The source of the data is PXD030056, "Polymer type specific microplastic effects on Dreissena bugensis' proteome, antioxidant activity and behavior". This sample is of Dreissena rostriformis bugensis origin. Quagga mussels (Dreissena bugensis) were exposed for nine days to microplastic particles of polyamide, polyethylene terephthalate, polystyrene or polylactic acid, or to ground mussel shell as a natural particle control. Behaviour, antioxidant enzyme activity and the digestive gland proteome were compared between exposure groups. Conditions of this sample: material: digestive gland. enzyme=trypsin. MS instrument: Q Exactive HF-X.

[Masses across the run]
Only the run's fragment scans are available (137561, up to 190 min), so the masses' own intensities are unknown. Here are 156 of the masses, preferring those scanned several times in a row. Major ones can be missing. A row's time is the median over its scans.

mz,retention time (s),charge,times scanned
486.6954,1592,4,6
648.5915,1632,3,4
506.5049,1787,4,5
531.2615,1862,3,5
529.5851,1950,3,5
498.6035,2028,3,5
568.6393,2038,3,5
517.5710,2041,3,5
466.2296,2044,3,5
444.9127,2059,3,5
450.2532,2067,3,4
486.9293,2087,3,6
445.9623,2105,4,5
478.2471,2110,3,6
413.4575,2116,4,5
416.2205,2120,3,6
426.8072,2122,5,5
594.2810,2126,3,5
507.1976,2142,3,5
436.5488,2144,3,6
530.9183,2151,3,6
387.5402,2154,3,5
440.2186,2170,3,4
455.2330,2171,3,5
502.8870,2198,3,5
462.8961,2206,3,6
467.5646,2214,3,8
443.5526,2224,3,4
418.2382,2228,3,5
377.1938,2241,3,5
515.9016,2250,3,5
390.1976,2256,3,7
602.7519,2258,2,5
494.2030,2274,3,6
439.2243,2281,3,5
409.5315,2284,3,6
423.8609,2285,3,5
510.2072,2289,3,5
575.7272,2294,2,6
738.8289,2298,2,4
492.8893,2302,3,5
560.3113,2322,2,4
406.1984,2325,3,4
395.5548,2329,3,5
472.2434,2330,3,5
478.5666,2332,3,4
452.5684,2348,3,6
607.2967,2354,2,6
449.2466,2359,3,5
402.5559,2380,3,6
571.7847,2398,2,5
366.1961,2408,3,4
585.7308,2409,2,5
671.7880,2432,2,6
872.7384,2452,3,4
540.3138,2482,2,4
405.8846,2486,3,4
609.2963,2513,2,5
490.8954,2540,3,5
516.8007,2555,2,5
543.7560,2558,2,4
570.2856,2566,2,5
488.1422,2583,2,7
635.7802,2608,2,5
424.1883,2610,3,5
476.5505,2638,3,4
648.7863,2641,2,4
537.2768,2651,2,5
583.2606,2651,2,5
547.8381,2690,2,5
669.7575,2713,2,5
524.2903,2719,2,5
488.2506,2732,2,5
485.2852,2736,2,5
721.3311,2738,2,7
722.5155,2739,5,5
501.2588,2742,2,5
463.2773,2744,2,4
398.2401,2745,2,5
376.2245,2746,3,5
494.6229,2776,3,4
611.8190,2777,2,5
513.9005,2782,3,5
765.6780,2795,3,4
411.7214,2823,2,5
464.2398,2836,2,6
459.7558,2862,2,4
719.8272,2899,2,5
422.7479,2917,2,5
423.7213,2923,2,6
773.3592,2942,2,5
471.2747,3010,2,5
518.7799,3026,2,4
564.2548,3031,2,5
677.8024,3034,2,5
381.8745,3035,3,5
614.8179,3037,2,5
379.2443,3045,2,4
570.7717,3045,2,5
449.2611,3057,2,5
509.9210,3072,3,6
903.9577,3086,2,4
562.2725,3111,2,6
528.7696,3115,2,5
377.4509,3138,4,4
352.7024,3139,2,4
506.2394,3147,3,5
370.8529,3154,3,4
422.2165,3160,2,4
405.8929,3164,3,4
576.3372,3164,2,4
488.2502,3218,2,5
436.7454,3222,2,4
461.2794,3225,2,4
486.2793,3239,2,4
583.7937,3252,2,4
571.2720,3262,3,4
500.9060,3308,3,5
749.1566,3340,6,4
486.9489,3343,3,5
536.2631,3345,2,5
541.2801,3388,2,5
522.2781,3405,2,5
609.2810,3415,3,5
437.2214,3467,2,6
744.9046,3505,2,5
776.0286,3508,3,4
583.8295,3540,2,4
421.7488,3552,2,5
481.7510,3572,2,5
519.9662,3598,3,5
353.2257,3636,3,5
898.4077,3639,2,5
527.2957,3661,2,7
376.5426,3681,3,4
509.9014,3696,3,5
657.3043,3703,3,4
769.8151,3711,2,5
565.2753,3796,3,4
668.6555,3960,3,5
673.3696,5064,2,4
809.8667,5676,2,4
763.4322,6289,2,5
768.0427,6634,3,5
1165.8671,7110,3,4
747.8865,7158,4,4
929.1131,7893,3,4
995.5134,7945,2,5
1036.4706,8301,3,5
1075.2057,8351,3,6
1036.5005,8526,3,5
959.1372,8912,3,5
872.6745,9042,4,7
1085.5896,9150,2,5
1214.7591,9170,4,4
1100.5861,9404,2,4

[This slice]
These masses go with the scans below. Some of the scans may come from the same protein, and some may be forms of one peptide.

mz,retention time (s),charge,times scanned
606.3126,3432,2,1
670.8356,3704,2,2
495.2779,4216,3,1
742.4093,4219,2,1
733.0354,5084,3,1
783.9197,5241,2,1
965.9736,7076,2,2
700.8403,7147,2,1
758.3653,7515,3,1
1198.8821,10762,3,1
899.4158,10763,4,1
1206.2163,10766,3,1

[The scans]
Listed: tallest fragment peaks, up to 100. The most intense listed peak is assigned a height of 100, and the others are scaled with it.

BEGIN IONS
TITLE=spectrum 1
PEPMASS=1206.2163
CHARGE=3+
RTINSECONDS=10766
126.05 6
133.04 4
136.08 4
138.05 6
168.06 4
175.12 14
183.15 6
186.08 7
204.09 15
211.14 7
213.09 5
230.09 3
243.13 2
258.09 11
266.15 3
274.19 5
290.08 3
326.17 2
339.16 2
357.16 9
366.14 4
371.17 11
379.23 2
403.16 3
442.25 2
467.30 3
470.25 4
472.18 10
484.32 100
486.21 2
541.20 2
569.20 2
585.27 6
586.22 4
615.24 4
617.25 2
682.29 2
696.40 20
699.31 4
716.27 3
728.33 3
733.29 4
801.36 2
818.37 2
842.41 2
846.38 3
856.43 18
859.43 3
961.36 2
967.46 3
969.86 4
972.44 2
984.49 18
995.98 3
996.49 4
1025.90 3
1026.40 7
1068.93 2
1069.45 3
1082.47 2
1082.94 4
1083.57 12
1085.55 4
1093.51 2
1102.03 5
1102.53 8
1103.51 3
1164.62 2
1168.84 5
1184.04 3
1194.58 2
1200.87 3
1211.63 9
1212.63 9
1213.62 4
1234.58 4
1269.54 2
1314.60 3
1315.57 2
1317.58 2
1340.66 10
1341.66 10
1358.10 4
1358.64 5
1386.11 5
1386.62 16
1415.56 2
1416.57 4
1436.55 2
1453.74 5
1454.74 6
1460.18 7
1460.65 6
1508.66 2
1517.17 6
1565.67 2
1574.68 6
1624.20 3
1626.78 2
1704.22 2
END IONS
Identified fragments: 175.12 y1 | 274.19 y2 | 484.32 y4 | 696.40 y6 | 856.43 y7 | 984.49 y8 | 1083.57 y9 | 1211.63 y10 | 1340.66 y11 | 1453.74 y12 | 859.43 y14++ | 995.98 y16++ | 1102.03 y18++ | 1386.11 y23++ | 211.14 b2 | 371.17 b3 | 470.25 b4 | 585.27 b5 | 699.31 b6 | 846.38 b7 | 467.30 y4-NH3 | 967.46 y8-NH3 | 1194.58 y10-NH3 | 1093.51 y18-NH3++ | 1565.67 y26-NH3++ | 682.29 b6-NH3 | 183.15 a2 | 442.25 a4 | 213.09 PD internal | 230.09 PC(cam)-CO internal | 243.13 LE internal | 258.09 PC(cam) internal | 326.17 PDL internal | 357.16 PC(cam)V internal | 472.18 PC(cam)VD internal | 586.22 PC(cam)VDN internal | 733.29 PC(cam)VDNF internal | 133.04 C(cam) immonium | 136.08 Y immonium | 996.49 y16++ 13C | 1102.53 y18++ 13C | 1212.63 y10 13C | 1341.66 y11 13C | 1454.74 y12 13C
Best match: LPC(cam)VDNFGSC(cam)TYPDLC(cam)ELLEQVQC(cam)PDPIVR + a sodium ion in place of a proton (+21.982 Da) (site open)
Probability correct: 0.90

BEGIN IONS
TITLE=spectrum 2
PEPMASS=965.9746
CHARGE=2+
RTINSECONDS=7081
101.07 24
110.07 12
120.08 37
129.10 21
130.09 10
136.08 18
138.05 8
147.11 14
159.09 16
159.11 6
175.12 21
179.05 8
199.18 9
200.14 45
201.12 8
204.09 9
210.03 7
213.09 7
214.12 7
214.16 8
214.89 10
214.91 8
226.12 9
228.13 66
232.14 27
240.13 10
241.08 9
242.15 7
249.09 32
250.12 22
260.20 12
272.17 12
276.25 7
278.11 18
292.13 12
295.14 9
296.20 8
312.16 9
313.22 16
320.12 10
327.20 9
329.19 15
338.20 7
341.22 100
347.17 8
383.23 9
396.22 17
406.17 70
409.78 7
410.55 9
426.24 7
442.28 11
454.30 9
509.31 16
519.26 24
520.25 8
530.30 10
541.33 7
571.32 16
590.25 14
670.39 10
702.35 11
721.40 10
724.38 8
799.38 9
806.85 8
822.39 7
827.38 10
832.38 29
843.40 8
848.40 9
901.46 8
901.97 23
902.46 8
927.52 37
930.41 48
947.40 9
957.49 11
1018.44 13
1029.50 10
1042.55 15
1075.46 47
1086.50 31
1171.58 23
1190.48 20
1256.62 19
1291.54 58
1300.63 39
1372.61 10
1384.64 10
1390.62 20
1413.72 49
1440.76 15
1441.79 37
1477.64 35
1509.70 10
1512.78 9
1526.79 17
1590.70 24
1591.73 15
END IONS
Identified fragments: 175.12 y1 | 232.14 y2 | 590.25 y5 | 832.38 y7 | 947.40 y8 | 1018.44 y9 | 1075.46 y10 | 1190.48 y11 | 1291.54 y12 | 1390.62 y13 | 1477.64 y14 | 1590.70 y15 | 228.13 b2 | 341.22 b3 | 454.30 b4 | 541.33 b5 | 1372.61 y13-H2O | 843.40 y16-H2O++ | 200.14 a2 | 313.22 a3
Best match: NLLLSVTDGADELDENGR
Probability correct: 0.99
Probably co-isolated: NYQILEEDGSLVEIGPR (2+, m/z 966.48): 272.17 y2 | 278.11 b2 | 329.19 y3 | 406.17 b3 | 442.28 y4 | 519.26 b4 | 571.32 y5 | 670.39 y6 | 927.52 y9 | 1042.55 y10 | 1171.58 y11 | 1300.63 y12 | 1413.72 y13

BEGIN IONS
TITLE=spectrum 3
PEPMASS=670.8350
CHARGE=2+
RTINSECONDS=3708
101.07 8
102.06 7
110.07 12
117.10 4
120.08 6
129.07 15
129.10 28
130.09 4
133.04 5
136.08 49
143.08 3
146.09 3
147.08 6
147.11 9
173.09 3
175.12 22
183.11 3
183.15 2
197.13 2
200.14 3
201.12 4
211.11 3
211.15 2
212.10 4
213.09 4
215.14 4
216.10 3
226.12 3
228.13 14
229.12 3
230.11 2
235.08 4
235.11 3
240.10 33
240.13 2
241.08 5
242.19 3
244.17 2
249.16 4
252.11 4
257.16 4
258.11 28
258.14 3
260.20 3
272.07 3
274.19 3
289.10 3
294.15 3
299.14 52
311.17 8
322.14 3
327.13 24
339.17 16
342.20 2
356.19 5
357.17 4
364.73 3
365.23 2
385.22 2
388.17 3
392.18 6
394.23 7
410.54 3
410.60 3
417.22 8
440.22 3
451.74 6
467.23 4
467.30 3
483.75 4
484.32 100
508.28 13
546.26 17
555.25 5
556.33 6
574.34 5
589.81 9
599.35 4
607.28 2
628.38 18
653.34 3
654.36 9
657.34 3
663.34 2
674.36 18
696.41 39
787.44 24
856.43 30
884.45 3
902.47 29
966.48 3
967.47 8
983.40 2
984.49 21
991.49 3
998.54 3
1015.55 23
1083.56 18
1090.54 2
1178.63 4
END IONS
Against scan 1, this peptide measures about 2275.97 Da lighter. Recurring here: that scan's y1, y2, y4, y6, y7, y8 and y9.
Identified fragments: 175.12 y1 | 274.19 y2 | 484.32 y4 | 599.35 y5 | 696.41 y6 | 856.43 y7 | 984.49 y8 | 1083.56 y9 | 258.11 b2 | 357.17 b3 | 257.16 y2-NH3 | 467.30 y4-NH3 | 966.48 y8-H2O | 967.47 y8-NH3 | 483.75 y8-H2O++ | 240.10 b2-H2O | 241.08 b2-NH3 | 339.17 b3-H2O | 467.23 b4-H2O | 102.06 a1 | 230.11 a2 | 356.19 QVQ internal | 101.07 Q immonium | 133.04 C(cam) immonium
Best match: EQVQC(cam)PDPIVR
Probability correct: 0.99

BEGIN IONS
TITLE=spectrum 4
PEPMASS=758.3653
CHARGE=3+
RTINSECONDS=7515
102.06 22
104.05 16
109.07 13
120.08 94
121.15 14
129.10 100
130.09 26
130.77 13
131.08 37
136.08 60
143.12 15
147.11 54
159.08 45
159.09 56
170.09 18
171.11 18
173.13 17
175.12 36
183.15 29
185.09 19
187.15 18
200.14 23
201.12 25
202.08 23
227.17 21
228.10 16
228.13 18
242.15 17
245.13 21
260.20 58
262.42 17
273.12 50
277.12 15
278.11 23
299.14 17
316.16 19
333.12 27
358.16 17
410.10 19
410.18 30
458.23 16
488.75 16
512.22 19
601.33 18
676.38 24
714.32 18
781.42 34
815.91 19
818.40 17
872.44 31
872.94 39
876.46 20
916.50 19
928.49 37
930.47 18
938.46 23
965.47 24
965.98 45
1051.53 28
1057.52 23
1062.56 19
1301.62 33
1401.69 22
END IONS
Identified fragments: 147.11 y1 | 260.20 y2 | 187.15 y3++ | 781.42 y6 | 928.49 y7 | 1057.52 y8 | 1301.62 y10 | 872.44 y15++ | 965.47 y16++ | 159.08 b2 | 273.12 b4 | 129.10 y1-H2O | 130.09 y1-NH3 | 601.33 y5-NH3 | 512.22 b6-H2O | 131.08 a2 | 202.08 SGG internal | 227.17 II internal | 278.11 YN internal | 102.06 E immonium | 104.05 M immonium | 120.08 F immonium | 136.08 Y immonium | 159.09 W immonium | 872.94 y15++ 13C | 965.98 y16++ 13C
Best match: ASGGAWGGTKVDEEFYNMIIK
Probability correct: 0.99

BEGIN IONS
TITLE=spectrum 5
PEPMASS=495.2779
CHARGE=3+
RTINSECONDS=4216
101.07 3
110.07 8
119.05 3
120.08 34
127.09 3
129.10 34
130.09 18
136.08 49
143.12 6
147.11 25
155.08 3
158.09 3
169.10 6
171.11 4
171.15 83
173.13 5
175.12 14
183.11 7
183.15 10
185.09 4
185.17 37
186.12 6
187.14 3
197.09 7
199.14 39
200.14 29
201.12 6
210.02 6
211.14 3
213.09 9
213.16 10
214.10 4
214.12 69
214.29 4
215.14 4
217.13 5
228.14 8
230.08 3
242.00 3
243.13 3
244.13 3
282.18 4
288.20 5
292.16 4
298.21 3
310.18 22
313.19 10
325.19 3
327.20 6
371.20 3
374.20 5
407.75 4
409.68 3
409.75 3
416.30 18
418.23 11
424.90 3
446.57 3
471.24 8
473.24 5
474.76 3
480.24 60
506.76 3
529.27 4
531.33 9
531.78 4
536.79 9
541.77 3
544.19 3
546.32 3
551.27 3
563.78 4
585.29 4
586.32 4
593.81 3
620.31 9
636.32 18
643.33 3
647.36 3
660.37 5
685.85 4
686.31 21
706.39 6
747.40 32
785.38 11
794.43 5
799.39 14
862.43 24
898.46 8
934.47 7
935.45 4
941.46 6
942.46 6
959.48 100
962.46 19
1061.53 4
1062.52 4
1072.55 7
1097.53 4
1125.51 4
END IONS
Identified fragments: 175.12 y1 | 288.20 y2 | 416.30 y3 | 531.33 y4 | 660.37 y5 | 747.40 y6 | 374.20 y6++ | 862.43 y7 | 959.48 y8 | 480.24 y8++ | 536.79 y9++ | 593.81 y10++ | 199.14 b2 | 298.21 b3 | 158.09 y1-NH3 | 200.14 y3-NH3++ | 941.46 y8-H2O | 942.46 y8-NH3 | 471.24 y8-H2O++ | 585.29 y10-NH3++ | 171.15 a2 | 183.15 LP-CO internal | 185.09 PD-CO internal | 186.12 VN-CO internal | 211.14 LP internal | 213.09 PD internal | 214.12 VN internal | 228.14 NL internal | 244.13 DK internal | 313.19 VVN internal | 325.19 NLP internal | 327.20 VNL internal | 544.19 PDSED internal
Best match: VVVNLPDSEDKIR
Probability correct: 0.90

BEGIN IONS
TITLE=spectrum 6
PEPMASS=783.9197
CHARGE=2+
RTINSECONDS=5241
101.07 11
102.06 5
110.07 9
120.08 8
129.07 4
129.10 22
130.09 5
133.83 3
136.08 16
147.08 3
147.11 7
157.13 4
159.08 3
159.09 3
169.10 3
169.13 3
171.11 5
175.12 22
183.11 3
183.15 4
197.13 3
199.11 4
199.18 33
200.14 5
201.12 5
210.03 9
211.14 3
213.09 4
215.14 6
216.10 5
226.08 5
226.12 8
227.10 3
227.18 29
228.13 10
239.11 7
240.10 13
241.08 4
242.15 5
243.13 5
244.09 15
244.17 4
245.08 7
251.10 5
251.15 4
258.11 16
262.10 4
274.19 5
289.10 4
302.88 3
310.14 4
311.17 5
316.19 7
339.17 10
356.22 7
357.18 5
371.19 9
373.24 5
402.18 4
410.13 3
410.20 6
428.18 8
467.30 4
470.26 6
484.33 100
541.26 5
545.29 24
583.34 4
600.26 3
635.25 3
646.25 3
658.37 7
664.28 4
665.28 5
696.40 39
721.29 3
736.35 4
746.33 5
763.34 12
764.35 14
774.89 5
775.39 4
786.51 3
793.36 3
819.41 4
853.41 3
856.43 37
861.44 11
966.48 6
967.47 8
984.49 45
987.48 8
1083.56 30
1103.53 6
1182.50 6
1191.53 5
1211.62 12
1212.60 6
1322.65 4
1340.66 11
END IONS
Against scan 3, this peptide measures about 226.17 Da heavier. Recurring here: that scan's y1, y2, y4, y6, y7, y8 and y9. Shifted by that mass: scan 3's b3 to 583.34 (b5 here).
Identified fragments: 175.12 y1 | 274.19 y2 | 484.33 y4 | 696.40 y6 | 856.43 y7 | 984.49 y8 | 1083.56 y9 | 1211.62 y10 | 1340.66 y11 | 227.18 b2 | 583.34 b5 | 966.48 y8-H2O | 967.47 y8-NH3 | 1322.65 y11-H2O | 199.18 a2 | 183.15 PI-CO internal | 200.14 QV-CO internal | 211.14 PI internal | 213.09 PD internal | 215.14 LE-CO internal | 228.13 QV internal | 240.10 EQ-H2O internal | 243.13 LE internal | 258.11 EQ internal | 289.10 QC(cam) internal | 339.17 EQV-H2O internal | 357.18 EQV internal | 371.19 LEQ internal | 470.26 LEQV internal | 101.07 Q immonium | 102.06 E immonium
Best match: LLEQVQC(cam)PDPIVR
Probability correct: 0.99

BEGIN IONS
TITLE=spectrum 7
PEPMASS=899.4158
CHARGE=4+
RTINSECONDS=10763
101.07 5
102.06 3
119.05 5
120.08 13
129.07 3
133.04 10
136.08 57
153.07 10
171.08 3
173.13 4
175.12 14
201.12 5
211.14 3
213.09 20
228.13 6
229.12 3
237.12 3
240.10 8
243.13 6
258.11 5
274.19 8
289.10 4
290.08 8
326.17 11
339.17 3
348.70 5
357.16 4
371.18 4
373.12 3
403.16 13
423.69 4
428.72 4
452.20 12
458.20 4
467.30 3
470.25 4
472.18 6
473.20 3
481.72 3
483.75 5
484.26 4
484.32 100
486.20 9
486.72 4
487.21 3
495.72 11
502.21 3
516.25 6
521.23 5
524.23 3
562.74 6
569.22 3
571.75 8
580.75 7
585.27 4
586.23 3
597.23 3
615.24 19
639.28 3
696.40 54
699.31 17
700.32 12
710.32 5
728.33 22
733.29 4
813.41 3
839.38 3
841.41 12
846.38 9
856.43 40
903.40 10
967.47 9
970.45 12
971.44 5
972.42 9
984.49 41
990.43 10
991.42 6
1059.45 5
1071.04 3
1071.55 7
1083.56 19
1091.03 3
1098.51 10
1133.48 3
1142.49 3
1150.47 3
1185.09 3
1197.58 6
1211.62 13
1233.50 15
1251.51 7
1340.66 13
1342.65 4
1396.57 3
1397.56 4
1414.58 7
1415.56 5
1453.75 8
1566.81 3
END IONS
Compared with scan 1, the neutral mass is about 21.99 Da lighter. The peaks in common include that scan's y4, y6, y7, y8, y9, y10, y11 and y12. Moved by the same mass, divided by the ion's charge: scan 1's y18++ to 1091.03.
Identified fragments: 175.12 y1 | 274.19 y2 | 484.32 y4 | 696.40 y6 | 348.70 y6++ | 856.43 y7 | 428.72 y7++ | 984.49 y8 | 1083.56 y9 | 1211.62 y10 | 1340.66 y11 | 1453.75 y12 | 1566.81 y13 | 1091.03 y18++ | 211.14 b2 | 470.25 b4 | 585.27 b5 | 699.31 b6 | 846.38 b7 | 903.40 b8 | 990.43 b9 | 1150.47 b10 | 1251.51 b11 | 1414.58 b12 | 467.30 y4-NH3 | 967.47 y8-NH3 | 483.75 y8-H2O++ | 972.42 b9-H2O | 1233.50 b11-H2O | 1396.57 b12-H2O | 1397.56 b12-NH3 | 201.12 DL-CO internal | 213.09 PD internal | 228.13 QV internal | 229.12 DL internal | 243.13 EL internal | 289.10 QC(cam) internal | 290.08 C(cam)E internal | 326.17 PDL internal | 373.12 C(cam)PD internal | 403.16 LC(cam)E internal | 472.18 PC(cam)VD internal | 486.20 PDLC(cam) internal | 516.25 LC(cam)EL internal | 615.24 PDLC(cam)E internal | 728.33 PDLC(cam)EL internal | 733.29 PC(cam)VDNF internal | 101.07 Q immonium | 102.06 E immonium | 120.08 F immonium | 133.04 C(cam) immonium | 136.08 Y immonium
Best match: LPC(cam)VDNFGSC(cam)TYPDLC(cam)ELLEQVQC(cam)PDPIVR
Probability correct: 0.99

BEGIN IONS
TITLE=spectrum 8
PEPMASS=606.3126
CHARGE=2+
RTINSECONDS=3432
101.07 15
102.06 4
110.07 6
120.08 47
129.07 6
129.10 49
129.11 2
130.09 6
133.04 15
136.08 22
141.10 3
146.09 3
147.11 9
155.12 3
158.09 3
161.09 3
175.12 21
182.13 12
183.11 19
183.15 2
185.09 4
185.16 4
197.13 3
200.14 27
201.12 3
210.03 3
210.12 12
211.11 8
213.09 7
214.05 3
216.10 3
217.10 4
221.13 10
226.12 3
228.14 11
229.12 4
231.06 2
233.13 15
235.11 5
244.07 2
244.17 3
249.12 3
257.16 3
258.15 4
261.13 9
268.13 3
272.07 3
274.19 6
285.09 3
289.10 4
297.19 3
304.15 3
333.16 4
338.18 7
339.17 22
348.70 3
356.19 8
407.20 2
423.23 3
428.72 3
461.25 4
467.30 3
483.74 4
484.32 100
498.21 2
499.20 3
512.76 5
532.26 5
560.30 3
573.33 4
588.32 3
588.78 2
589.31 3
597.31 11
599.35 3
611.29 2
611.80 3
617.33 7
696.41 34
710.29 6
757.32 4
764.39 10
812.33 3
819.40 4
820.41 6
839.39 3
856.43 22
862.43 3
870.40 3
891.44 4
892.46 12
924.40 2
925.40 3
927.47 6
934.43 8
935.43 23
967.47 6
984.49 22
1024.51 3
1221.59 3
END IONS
Compared with scan 3, the neutral mass is about 129.04 Da lighter. The peaks in common include that scan's y1, y2, y4, y5, y6, y7 and y8. Moved by the same mass: scan 3's b3 to 228.14 (b2 here).
Identified fragments: 175.12 y1 | 274.19 y2 | 484.32 y4 | 599.35 y5 | 696.41 y6 | 348.70 y6++ | 856.43 y7 | 428.72 y7++ | 984.49 y8 | 228.14 b2 | 356.19 b3 | 158.09 y1-NH3 | 257.16 y2-NH3 | 467.30 y4-NH3 | 967.47 y8-NH3 | 483.74 y8-H2O++ | 210.12 b2-H2O | 211.11 b2-NH3 | 338.18 b3-H2O | 339.17 b3-NH3 | 498.21 b4-H2O | 499.20 b4-NH3 | 710.29 b6-H2O | 101.07 a1 | 200.14 a2 | 597.31 precursor-H2O++ | 185.09 PD-CO internal | 213.09 PD internal | 289.10 QC(cam) internal | 423.23 PDPI internal | 129.11 R immonium | 133.04 C(cam) immonium
Best match: QVQC(cam)PDPIVR
Probability correct: 0.99

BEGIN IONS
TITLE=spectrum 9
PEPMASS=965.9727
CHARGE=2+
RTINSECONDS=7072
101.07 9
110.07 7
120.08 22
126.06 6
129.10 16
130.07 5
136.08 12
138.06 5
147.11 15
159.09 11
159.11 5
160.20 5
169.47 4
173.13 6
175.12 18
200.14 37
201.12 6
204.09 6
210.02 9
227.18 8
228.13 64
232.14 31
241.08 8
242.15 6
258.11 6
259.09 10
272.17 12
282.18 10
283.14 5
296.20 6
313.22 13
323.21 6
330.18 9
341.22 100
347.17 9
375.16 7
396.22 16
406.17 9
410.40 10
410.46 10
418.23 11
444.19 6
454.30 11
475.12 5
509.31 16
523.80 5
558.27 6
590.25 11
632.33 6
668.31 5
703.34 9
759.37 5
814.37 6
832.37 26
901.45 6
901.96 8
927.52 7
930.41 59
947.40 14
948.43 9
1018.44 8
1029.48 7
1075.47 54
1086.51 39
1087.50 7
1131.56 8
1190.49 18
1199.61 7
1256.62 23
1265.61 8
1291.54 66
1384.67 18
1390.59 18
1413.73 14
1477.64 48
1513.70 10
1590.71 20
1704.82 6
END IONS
The same precursor as scan 2 and at about the same time. Shared peaks include scan 2's y8, y9, y10, y11, y12, y13, y14 and y15.
Identified fragments: 175.12 y1 | 232.14 y2 | 590.25 y5 | 703.34 y6 | 832.37 y7 | 947.40 y8 | 1018.44 y9 | 1075.47 y10 | 1190.49 y11 | 1291.54 y12 | 1390.59 y13 | 1477.64 y14 | 1590.71 y15 | 228.13 b2 | 341.22 b3 | 454.30 b4 | 814.37 y7-H2O | 323.21 b3-H2O | 200.14 a2 | 313.22 a3 | 173.13 LS-CO internal | 201.12 LS internal | 227.18 LL internal
Best match: NLLLSVTDGADELDENGR
Probability correct: 0.99

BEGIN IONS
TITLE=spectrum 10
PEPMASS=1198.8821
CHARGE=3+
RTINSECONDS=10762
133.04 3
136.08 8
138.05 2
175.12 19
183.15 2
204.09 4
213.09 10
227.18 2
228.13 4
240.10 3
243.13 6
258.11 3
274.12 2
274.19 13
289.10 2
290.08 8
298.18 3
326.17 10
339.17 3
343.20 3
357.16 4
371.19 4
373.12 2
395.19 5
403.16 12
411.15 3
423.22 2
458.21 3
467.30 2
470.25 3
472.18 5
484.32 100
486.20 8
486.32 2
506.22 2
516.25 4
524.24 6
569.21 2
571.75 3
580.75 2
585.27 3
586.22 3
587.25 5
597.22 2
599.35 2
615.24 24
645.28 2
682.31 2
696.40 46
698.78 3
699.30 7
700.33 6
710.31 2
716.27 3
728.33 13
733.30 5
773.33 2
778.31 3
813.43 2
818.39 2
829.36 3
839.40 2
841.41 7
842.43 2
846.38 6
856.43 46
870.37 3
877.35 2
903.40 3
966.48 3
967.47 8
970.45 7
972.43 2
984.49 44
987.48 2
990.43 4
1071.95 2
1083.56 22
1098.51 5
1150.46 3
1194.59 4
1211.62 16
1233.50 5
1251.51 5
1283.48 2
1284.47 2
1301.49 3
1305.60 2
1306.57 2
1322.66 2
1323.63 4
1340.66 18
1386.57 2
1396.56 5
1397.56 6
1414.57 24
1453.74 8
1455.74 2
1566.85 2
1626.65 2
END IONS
Same neutral mass as scan 7, at another charge and at about the same time. The peaks in common include that scan's y4, y6, y7, y8, y9, y10, y11 and y12.
Identified fragments: 175.12 y1 | 274.19 y2 | 484.32 y4 | 599.35 y5 | 696.40 y6 | 856.43 y7 | 984.49 y8 | 1083.56 y9 | 1211.62 y10 | 1340.66 y11 | 1453.74 y12 | 585.27 b5 | 846.38 b7 | 903.40 b8 | 990.43 b9 | 1150.46 b10 | 1251.51 b11 | 1414.57 b12 | 1626.65 b14 | 467.30 y4-NH3 | 839.40 y7-NH3 | 966.48 y8-H2O | 967.47 y8-NH3 | 1194.59 y10-NH3 | 1322.66 y11-H2O | 1323.63 y11-NH3 | 829.36 b7-NH3 | 1233.50 b11-H2O | 1396.56 b12-H2O | 183.15 a2 | 818.39 a7 | 1386.57 a12 | 213.09 PD internal | 227.18 LL internal | 228.13 QV internal | 240.10 EQ-H2O internal | 243.13 EL internal | 258.11 EQ internal | 274.12 LC(cam) internal | 289.10 QC(cam) internal | 290.08 C(cam)E internal | 326.17 PDL internal | 357.16 PC(cam)V internal | 371.19 LEQ internal | 373.12 C(cam)PD internal | 403.16 LC(cam)E internal | 423.22 PDPI internal | 472.18 PC(cam)VD internal | 486.20 PDLC(cam) internal | 516.25 LC(cam)EL internal | 615.24 PDLC(cam)E internal | 728.33 PDLC(cam)EL internal | 733.30 PC(cam)VDNF internal | 133.04 C(cam) immonium | 136.08 Y immonium | 1397.56 b12-H2O 13C
Best match: LPC(cam)VDNFGSC(cam)TYPDLC(cam)ELLEQVQC(cam)PDPIVR
Probability correct: 0.99

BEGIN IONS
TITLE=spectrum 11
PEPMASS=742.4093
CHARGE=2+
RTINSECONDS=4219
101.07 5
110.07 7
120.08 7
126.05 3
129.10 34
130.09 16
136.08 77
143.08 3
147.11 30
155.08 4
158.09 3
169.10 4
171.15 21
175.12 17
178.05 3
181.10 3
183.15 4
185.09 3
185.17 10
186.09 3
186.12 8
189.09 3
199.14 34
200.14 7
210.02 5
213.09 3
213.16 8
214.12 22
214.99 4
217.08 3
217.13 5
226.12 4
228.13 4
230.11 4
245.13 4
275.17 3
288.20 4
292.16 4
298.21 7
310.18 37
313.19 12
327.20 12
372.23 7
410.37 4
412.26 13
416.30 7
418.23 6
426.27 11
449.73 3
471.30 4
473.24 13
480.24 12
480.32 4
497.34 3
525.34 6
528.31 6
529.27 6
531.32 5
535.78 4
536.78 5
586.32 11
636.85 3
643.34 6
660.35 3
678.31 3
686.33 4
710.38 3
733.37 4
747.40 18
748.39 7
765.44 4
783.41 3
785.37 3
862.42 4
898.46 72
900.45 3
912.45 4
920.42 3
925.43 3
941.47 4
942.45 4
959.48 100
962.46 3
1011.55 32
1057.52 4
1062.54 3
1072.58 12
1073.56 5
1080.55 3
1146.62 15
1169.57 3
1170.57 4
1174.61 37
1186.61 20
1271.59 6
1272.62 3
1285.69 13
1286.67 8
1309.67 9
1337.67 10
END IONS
The same neutral mass as scan 5, in a different charge state and at about the same time. Shared peaks include scan 5's y2, y3, y4, y6, y7, y8, y8++ and y9++.
Identified fragments: 175.12 y1 | 288.20 y2 | 416.30 y3 | 531.32 y4 | 747.40 y6 | 862.42 y7 | 959.48 y8 | 480.24 y8++ | 1072.58 y9 | 536.78 y9++ | 1186.61 y10 | 1285.69 y11 | 643.34 y11++ | 199.14 b2 | 298.21 b3 | 412.26 b4 | 525.34 b5 | 158.09 y1-NH3 | 941.47 y8-H2O | 942.45 y8-NH3 | 1169.57 y10-NH3 | 171.15 a2 | 497.34 a5 | 313.19 VVN internal | 327.20 VNL internal | 426.27 VVNL internal | 1170.57 y10-NH3 13C
Best match: VVVNLPDSEDKIR
Probability correct: 0.99

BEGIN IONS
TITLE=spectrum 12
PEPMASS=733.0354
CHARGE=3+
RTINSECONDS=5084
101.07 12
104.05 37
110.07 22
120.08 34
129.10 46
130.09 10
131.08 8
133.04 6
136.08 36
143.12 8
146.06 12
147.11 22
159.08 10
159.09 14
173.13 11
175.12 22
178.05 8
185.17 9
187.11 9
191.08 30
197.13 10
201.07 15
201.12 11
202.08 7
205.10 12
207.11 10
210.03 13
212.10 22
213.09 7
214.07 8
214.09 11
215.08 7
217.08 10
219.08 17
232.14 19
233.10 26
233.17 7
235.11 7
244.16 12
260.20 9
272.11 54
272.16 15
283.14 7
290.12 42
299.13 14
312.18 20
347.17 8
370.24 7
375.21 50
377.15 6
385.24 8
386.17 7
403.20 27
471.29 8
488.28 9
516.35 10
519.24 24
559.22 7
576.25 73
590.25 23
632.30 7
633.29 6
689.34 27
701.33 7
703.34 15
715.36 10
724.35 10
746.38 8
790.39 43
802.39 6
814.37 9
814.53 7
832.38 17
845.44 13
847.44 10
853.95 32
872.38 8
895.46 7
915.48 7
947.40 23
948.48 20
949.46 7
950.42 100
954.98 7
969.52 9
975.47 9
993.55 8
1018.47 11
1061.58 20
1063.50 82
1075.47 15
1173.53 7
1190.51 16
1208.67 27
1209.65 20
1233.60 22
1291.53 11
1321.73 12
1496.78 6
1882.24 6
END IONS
Identified fragments: 175.12 y1 | 232.14 y2 | 590.25 y5 | 703.34 y6 | 832.38 y7 | 947.40 y8 | 1075.47 y10 | 1190.51 y11 | 1291.53 y12 | 814.37 y7-H2O | 110.07 H immonium
Best match: HKNLLLSVTDGADELDENGR at M+1
Probability correct: 0.85

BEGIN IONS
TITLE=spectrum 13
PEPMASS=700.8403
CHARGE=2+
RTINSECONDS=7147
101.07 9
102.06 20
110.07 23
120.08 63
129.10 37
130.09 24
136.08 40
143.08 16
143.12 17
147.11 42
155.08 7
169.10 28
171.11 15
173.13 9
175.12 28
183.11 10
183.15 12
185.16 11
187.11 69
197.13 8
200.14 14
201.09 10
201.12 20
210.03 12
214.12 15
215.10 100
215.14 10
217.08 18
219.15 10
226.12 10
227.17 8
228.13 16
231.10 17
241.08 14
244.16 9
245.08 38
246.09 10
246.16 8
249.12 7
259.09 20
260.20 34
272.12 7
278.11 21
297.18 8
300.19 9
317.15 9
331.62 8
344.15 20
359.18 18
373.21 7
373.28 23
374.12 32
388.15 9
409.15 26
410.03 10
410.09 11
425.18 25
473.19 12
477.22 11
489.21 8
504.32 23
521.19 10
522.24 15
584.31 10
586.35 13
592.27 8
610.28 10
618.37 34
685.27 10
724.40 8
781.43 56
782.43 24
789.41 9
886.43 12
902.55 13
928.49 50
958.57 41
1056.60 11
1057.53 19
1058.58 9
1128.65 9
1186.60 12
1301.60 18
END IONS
Compared with scan 4, this peptide measures about 872.41 Da lighter. Recurring here: scan 4's y1, y2, y6, y7, y8 and y10.
Identified fragments: 147.11 y1 | 260.20 y2 | 373.28 y3 | 504.32 y4 | 618.37 y5 | 781.43 y6 | 928.49 y7 | 1057.53 y8 | 1186.60 y9 | 1301.60 y10 | 215.10 b2 | 344.15 b3 | 473.19 b4 | 129.10 y1-H2O | 130.09 y1-NH3 | 187.11 a2 | 217.08 DE-CO internal | 227.17 II internal | 231.10 EE-CO internal | 241.08 EE-H2O internal | 245.08 DE internal | 246.09 NM internal | 259.09 EE internal | 278.11 YN internal | 359.18 NMI internal | 374.12 DEE internal | 409.15 YNM internal | 425.18 FYN internal | 521.19 DEEF internal | 522.24 YNMI internal | 102.06 E immonium | 120.08 F immonium | 136.08 Y immonium
Best match: VDEEFYNMIIK
Probability correct: 0.99

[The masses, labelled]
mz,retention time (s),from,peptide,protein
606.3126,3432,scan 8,QVQC(cam)PDPIVR,MD-2-related lipid-recognition domain-containing protein (A0A9D4K851)
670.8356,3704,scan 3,EQVQC(cam)PDPIVR,MD-2-related lipid-recognition domain-containing protein (A0A9D4K851)
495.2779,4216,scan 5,VVVNLPDSEDKIR,Uncharacterized protein (A0A9D4QTE2)
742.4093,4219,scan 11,VVVNLPDSEDKIR,Uncharacterized protein (A0A9D4QTE2)
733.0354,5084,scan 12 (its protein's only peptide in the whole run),HKNLLLSVTDGADELDENGR at M+1,ZZ-type domain-containing protein (A0A9D4J810) (rests on one peptide)
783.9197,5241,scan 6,LLEQVQC(cam)PDPIVR,MD-2-related lipid-recognition domain-containing protein (A0A9D4K851)
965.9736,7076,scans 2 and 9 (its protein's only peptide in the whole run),NLLLSVTDGADELDENGR,ZZ-type domain-containing protein (A0A9D4J810) (rests on one peptide)
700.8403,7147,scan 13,VDEEFYNMIIK,Uncharacterized protein (A0A9D4QTE2)
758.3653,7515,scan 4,ASGGAWGGTKVDEEFYNMIIK,Uncharacterized protein (A0A9D4QTE2)
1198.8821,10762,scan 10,LPC(cam)VDNFGSC(cam)TYPDLC(cam)ELLEQVQC(cam)PDPIVR,MD-2-related lipid-recognition domain-containing protein (A0A9D4K851)
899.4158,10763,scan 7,LPC(cam)VDNFGSC(cam)TYPDLC(cam)ELLEQVQC(cam)PDPIVR,MD-2-related lipid-recognition domain-containing protein (A0A9D4K851)
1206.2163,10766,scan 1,"LPC(cam)VDNFGSC(cam)TYPDLC(cam)ELLEQVQC(cam)PDPIVR plus a sodium ion in place of a proton (+21.982 Da), site not determined",MD-2-related lipid-recognition domain-containing protein (A0A9D4K851)

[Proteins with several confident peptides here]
- Scans 1, 3, 6, 7, 8 and 10: 4 peptides of MD-2-related lipid-recognition domain-containing protein (DPMN_108050, A0A9D4K851, Dreissena polymorpha). These scans cover residues 123-152 of its 208 residues.
- Scans 2, 9 and 12: 2 peptides of ZZ-type domain-containing protein (DPMN_156943, A0A9D4J810, Dreissena polymorpha). These scans cover residues 124-143 of its 181 residues.
- Scans 4, 5, 11 and 13: 3 peptides of Uncharacterized protein (DPMN_116263, A0A9D4QTE2, Dreissena polymorpha). These scans cover residues 12-32 and 294-306 of its 338 residues.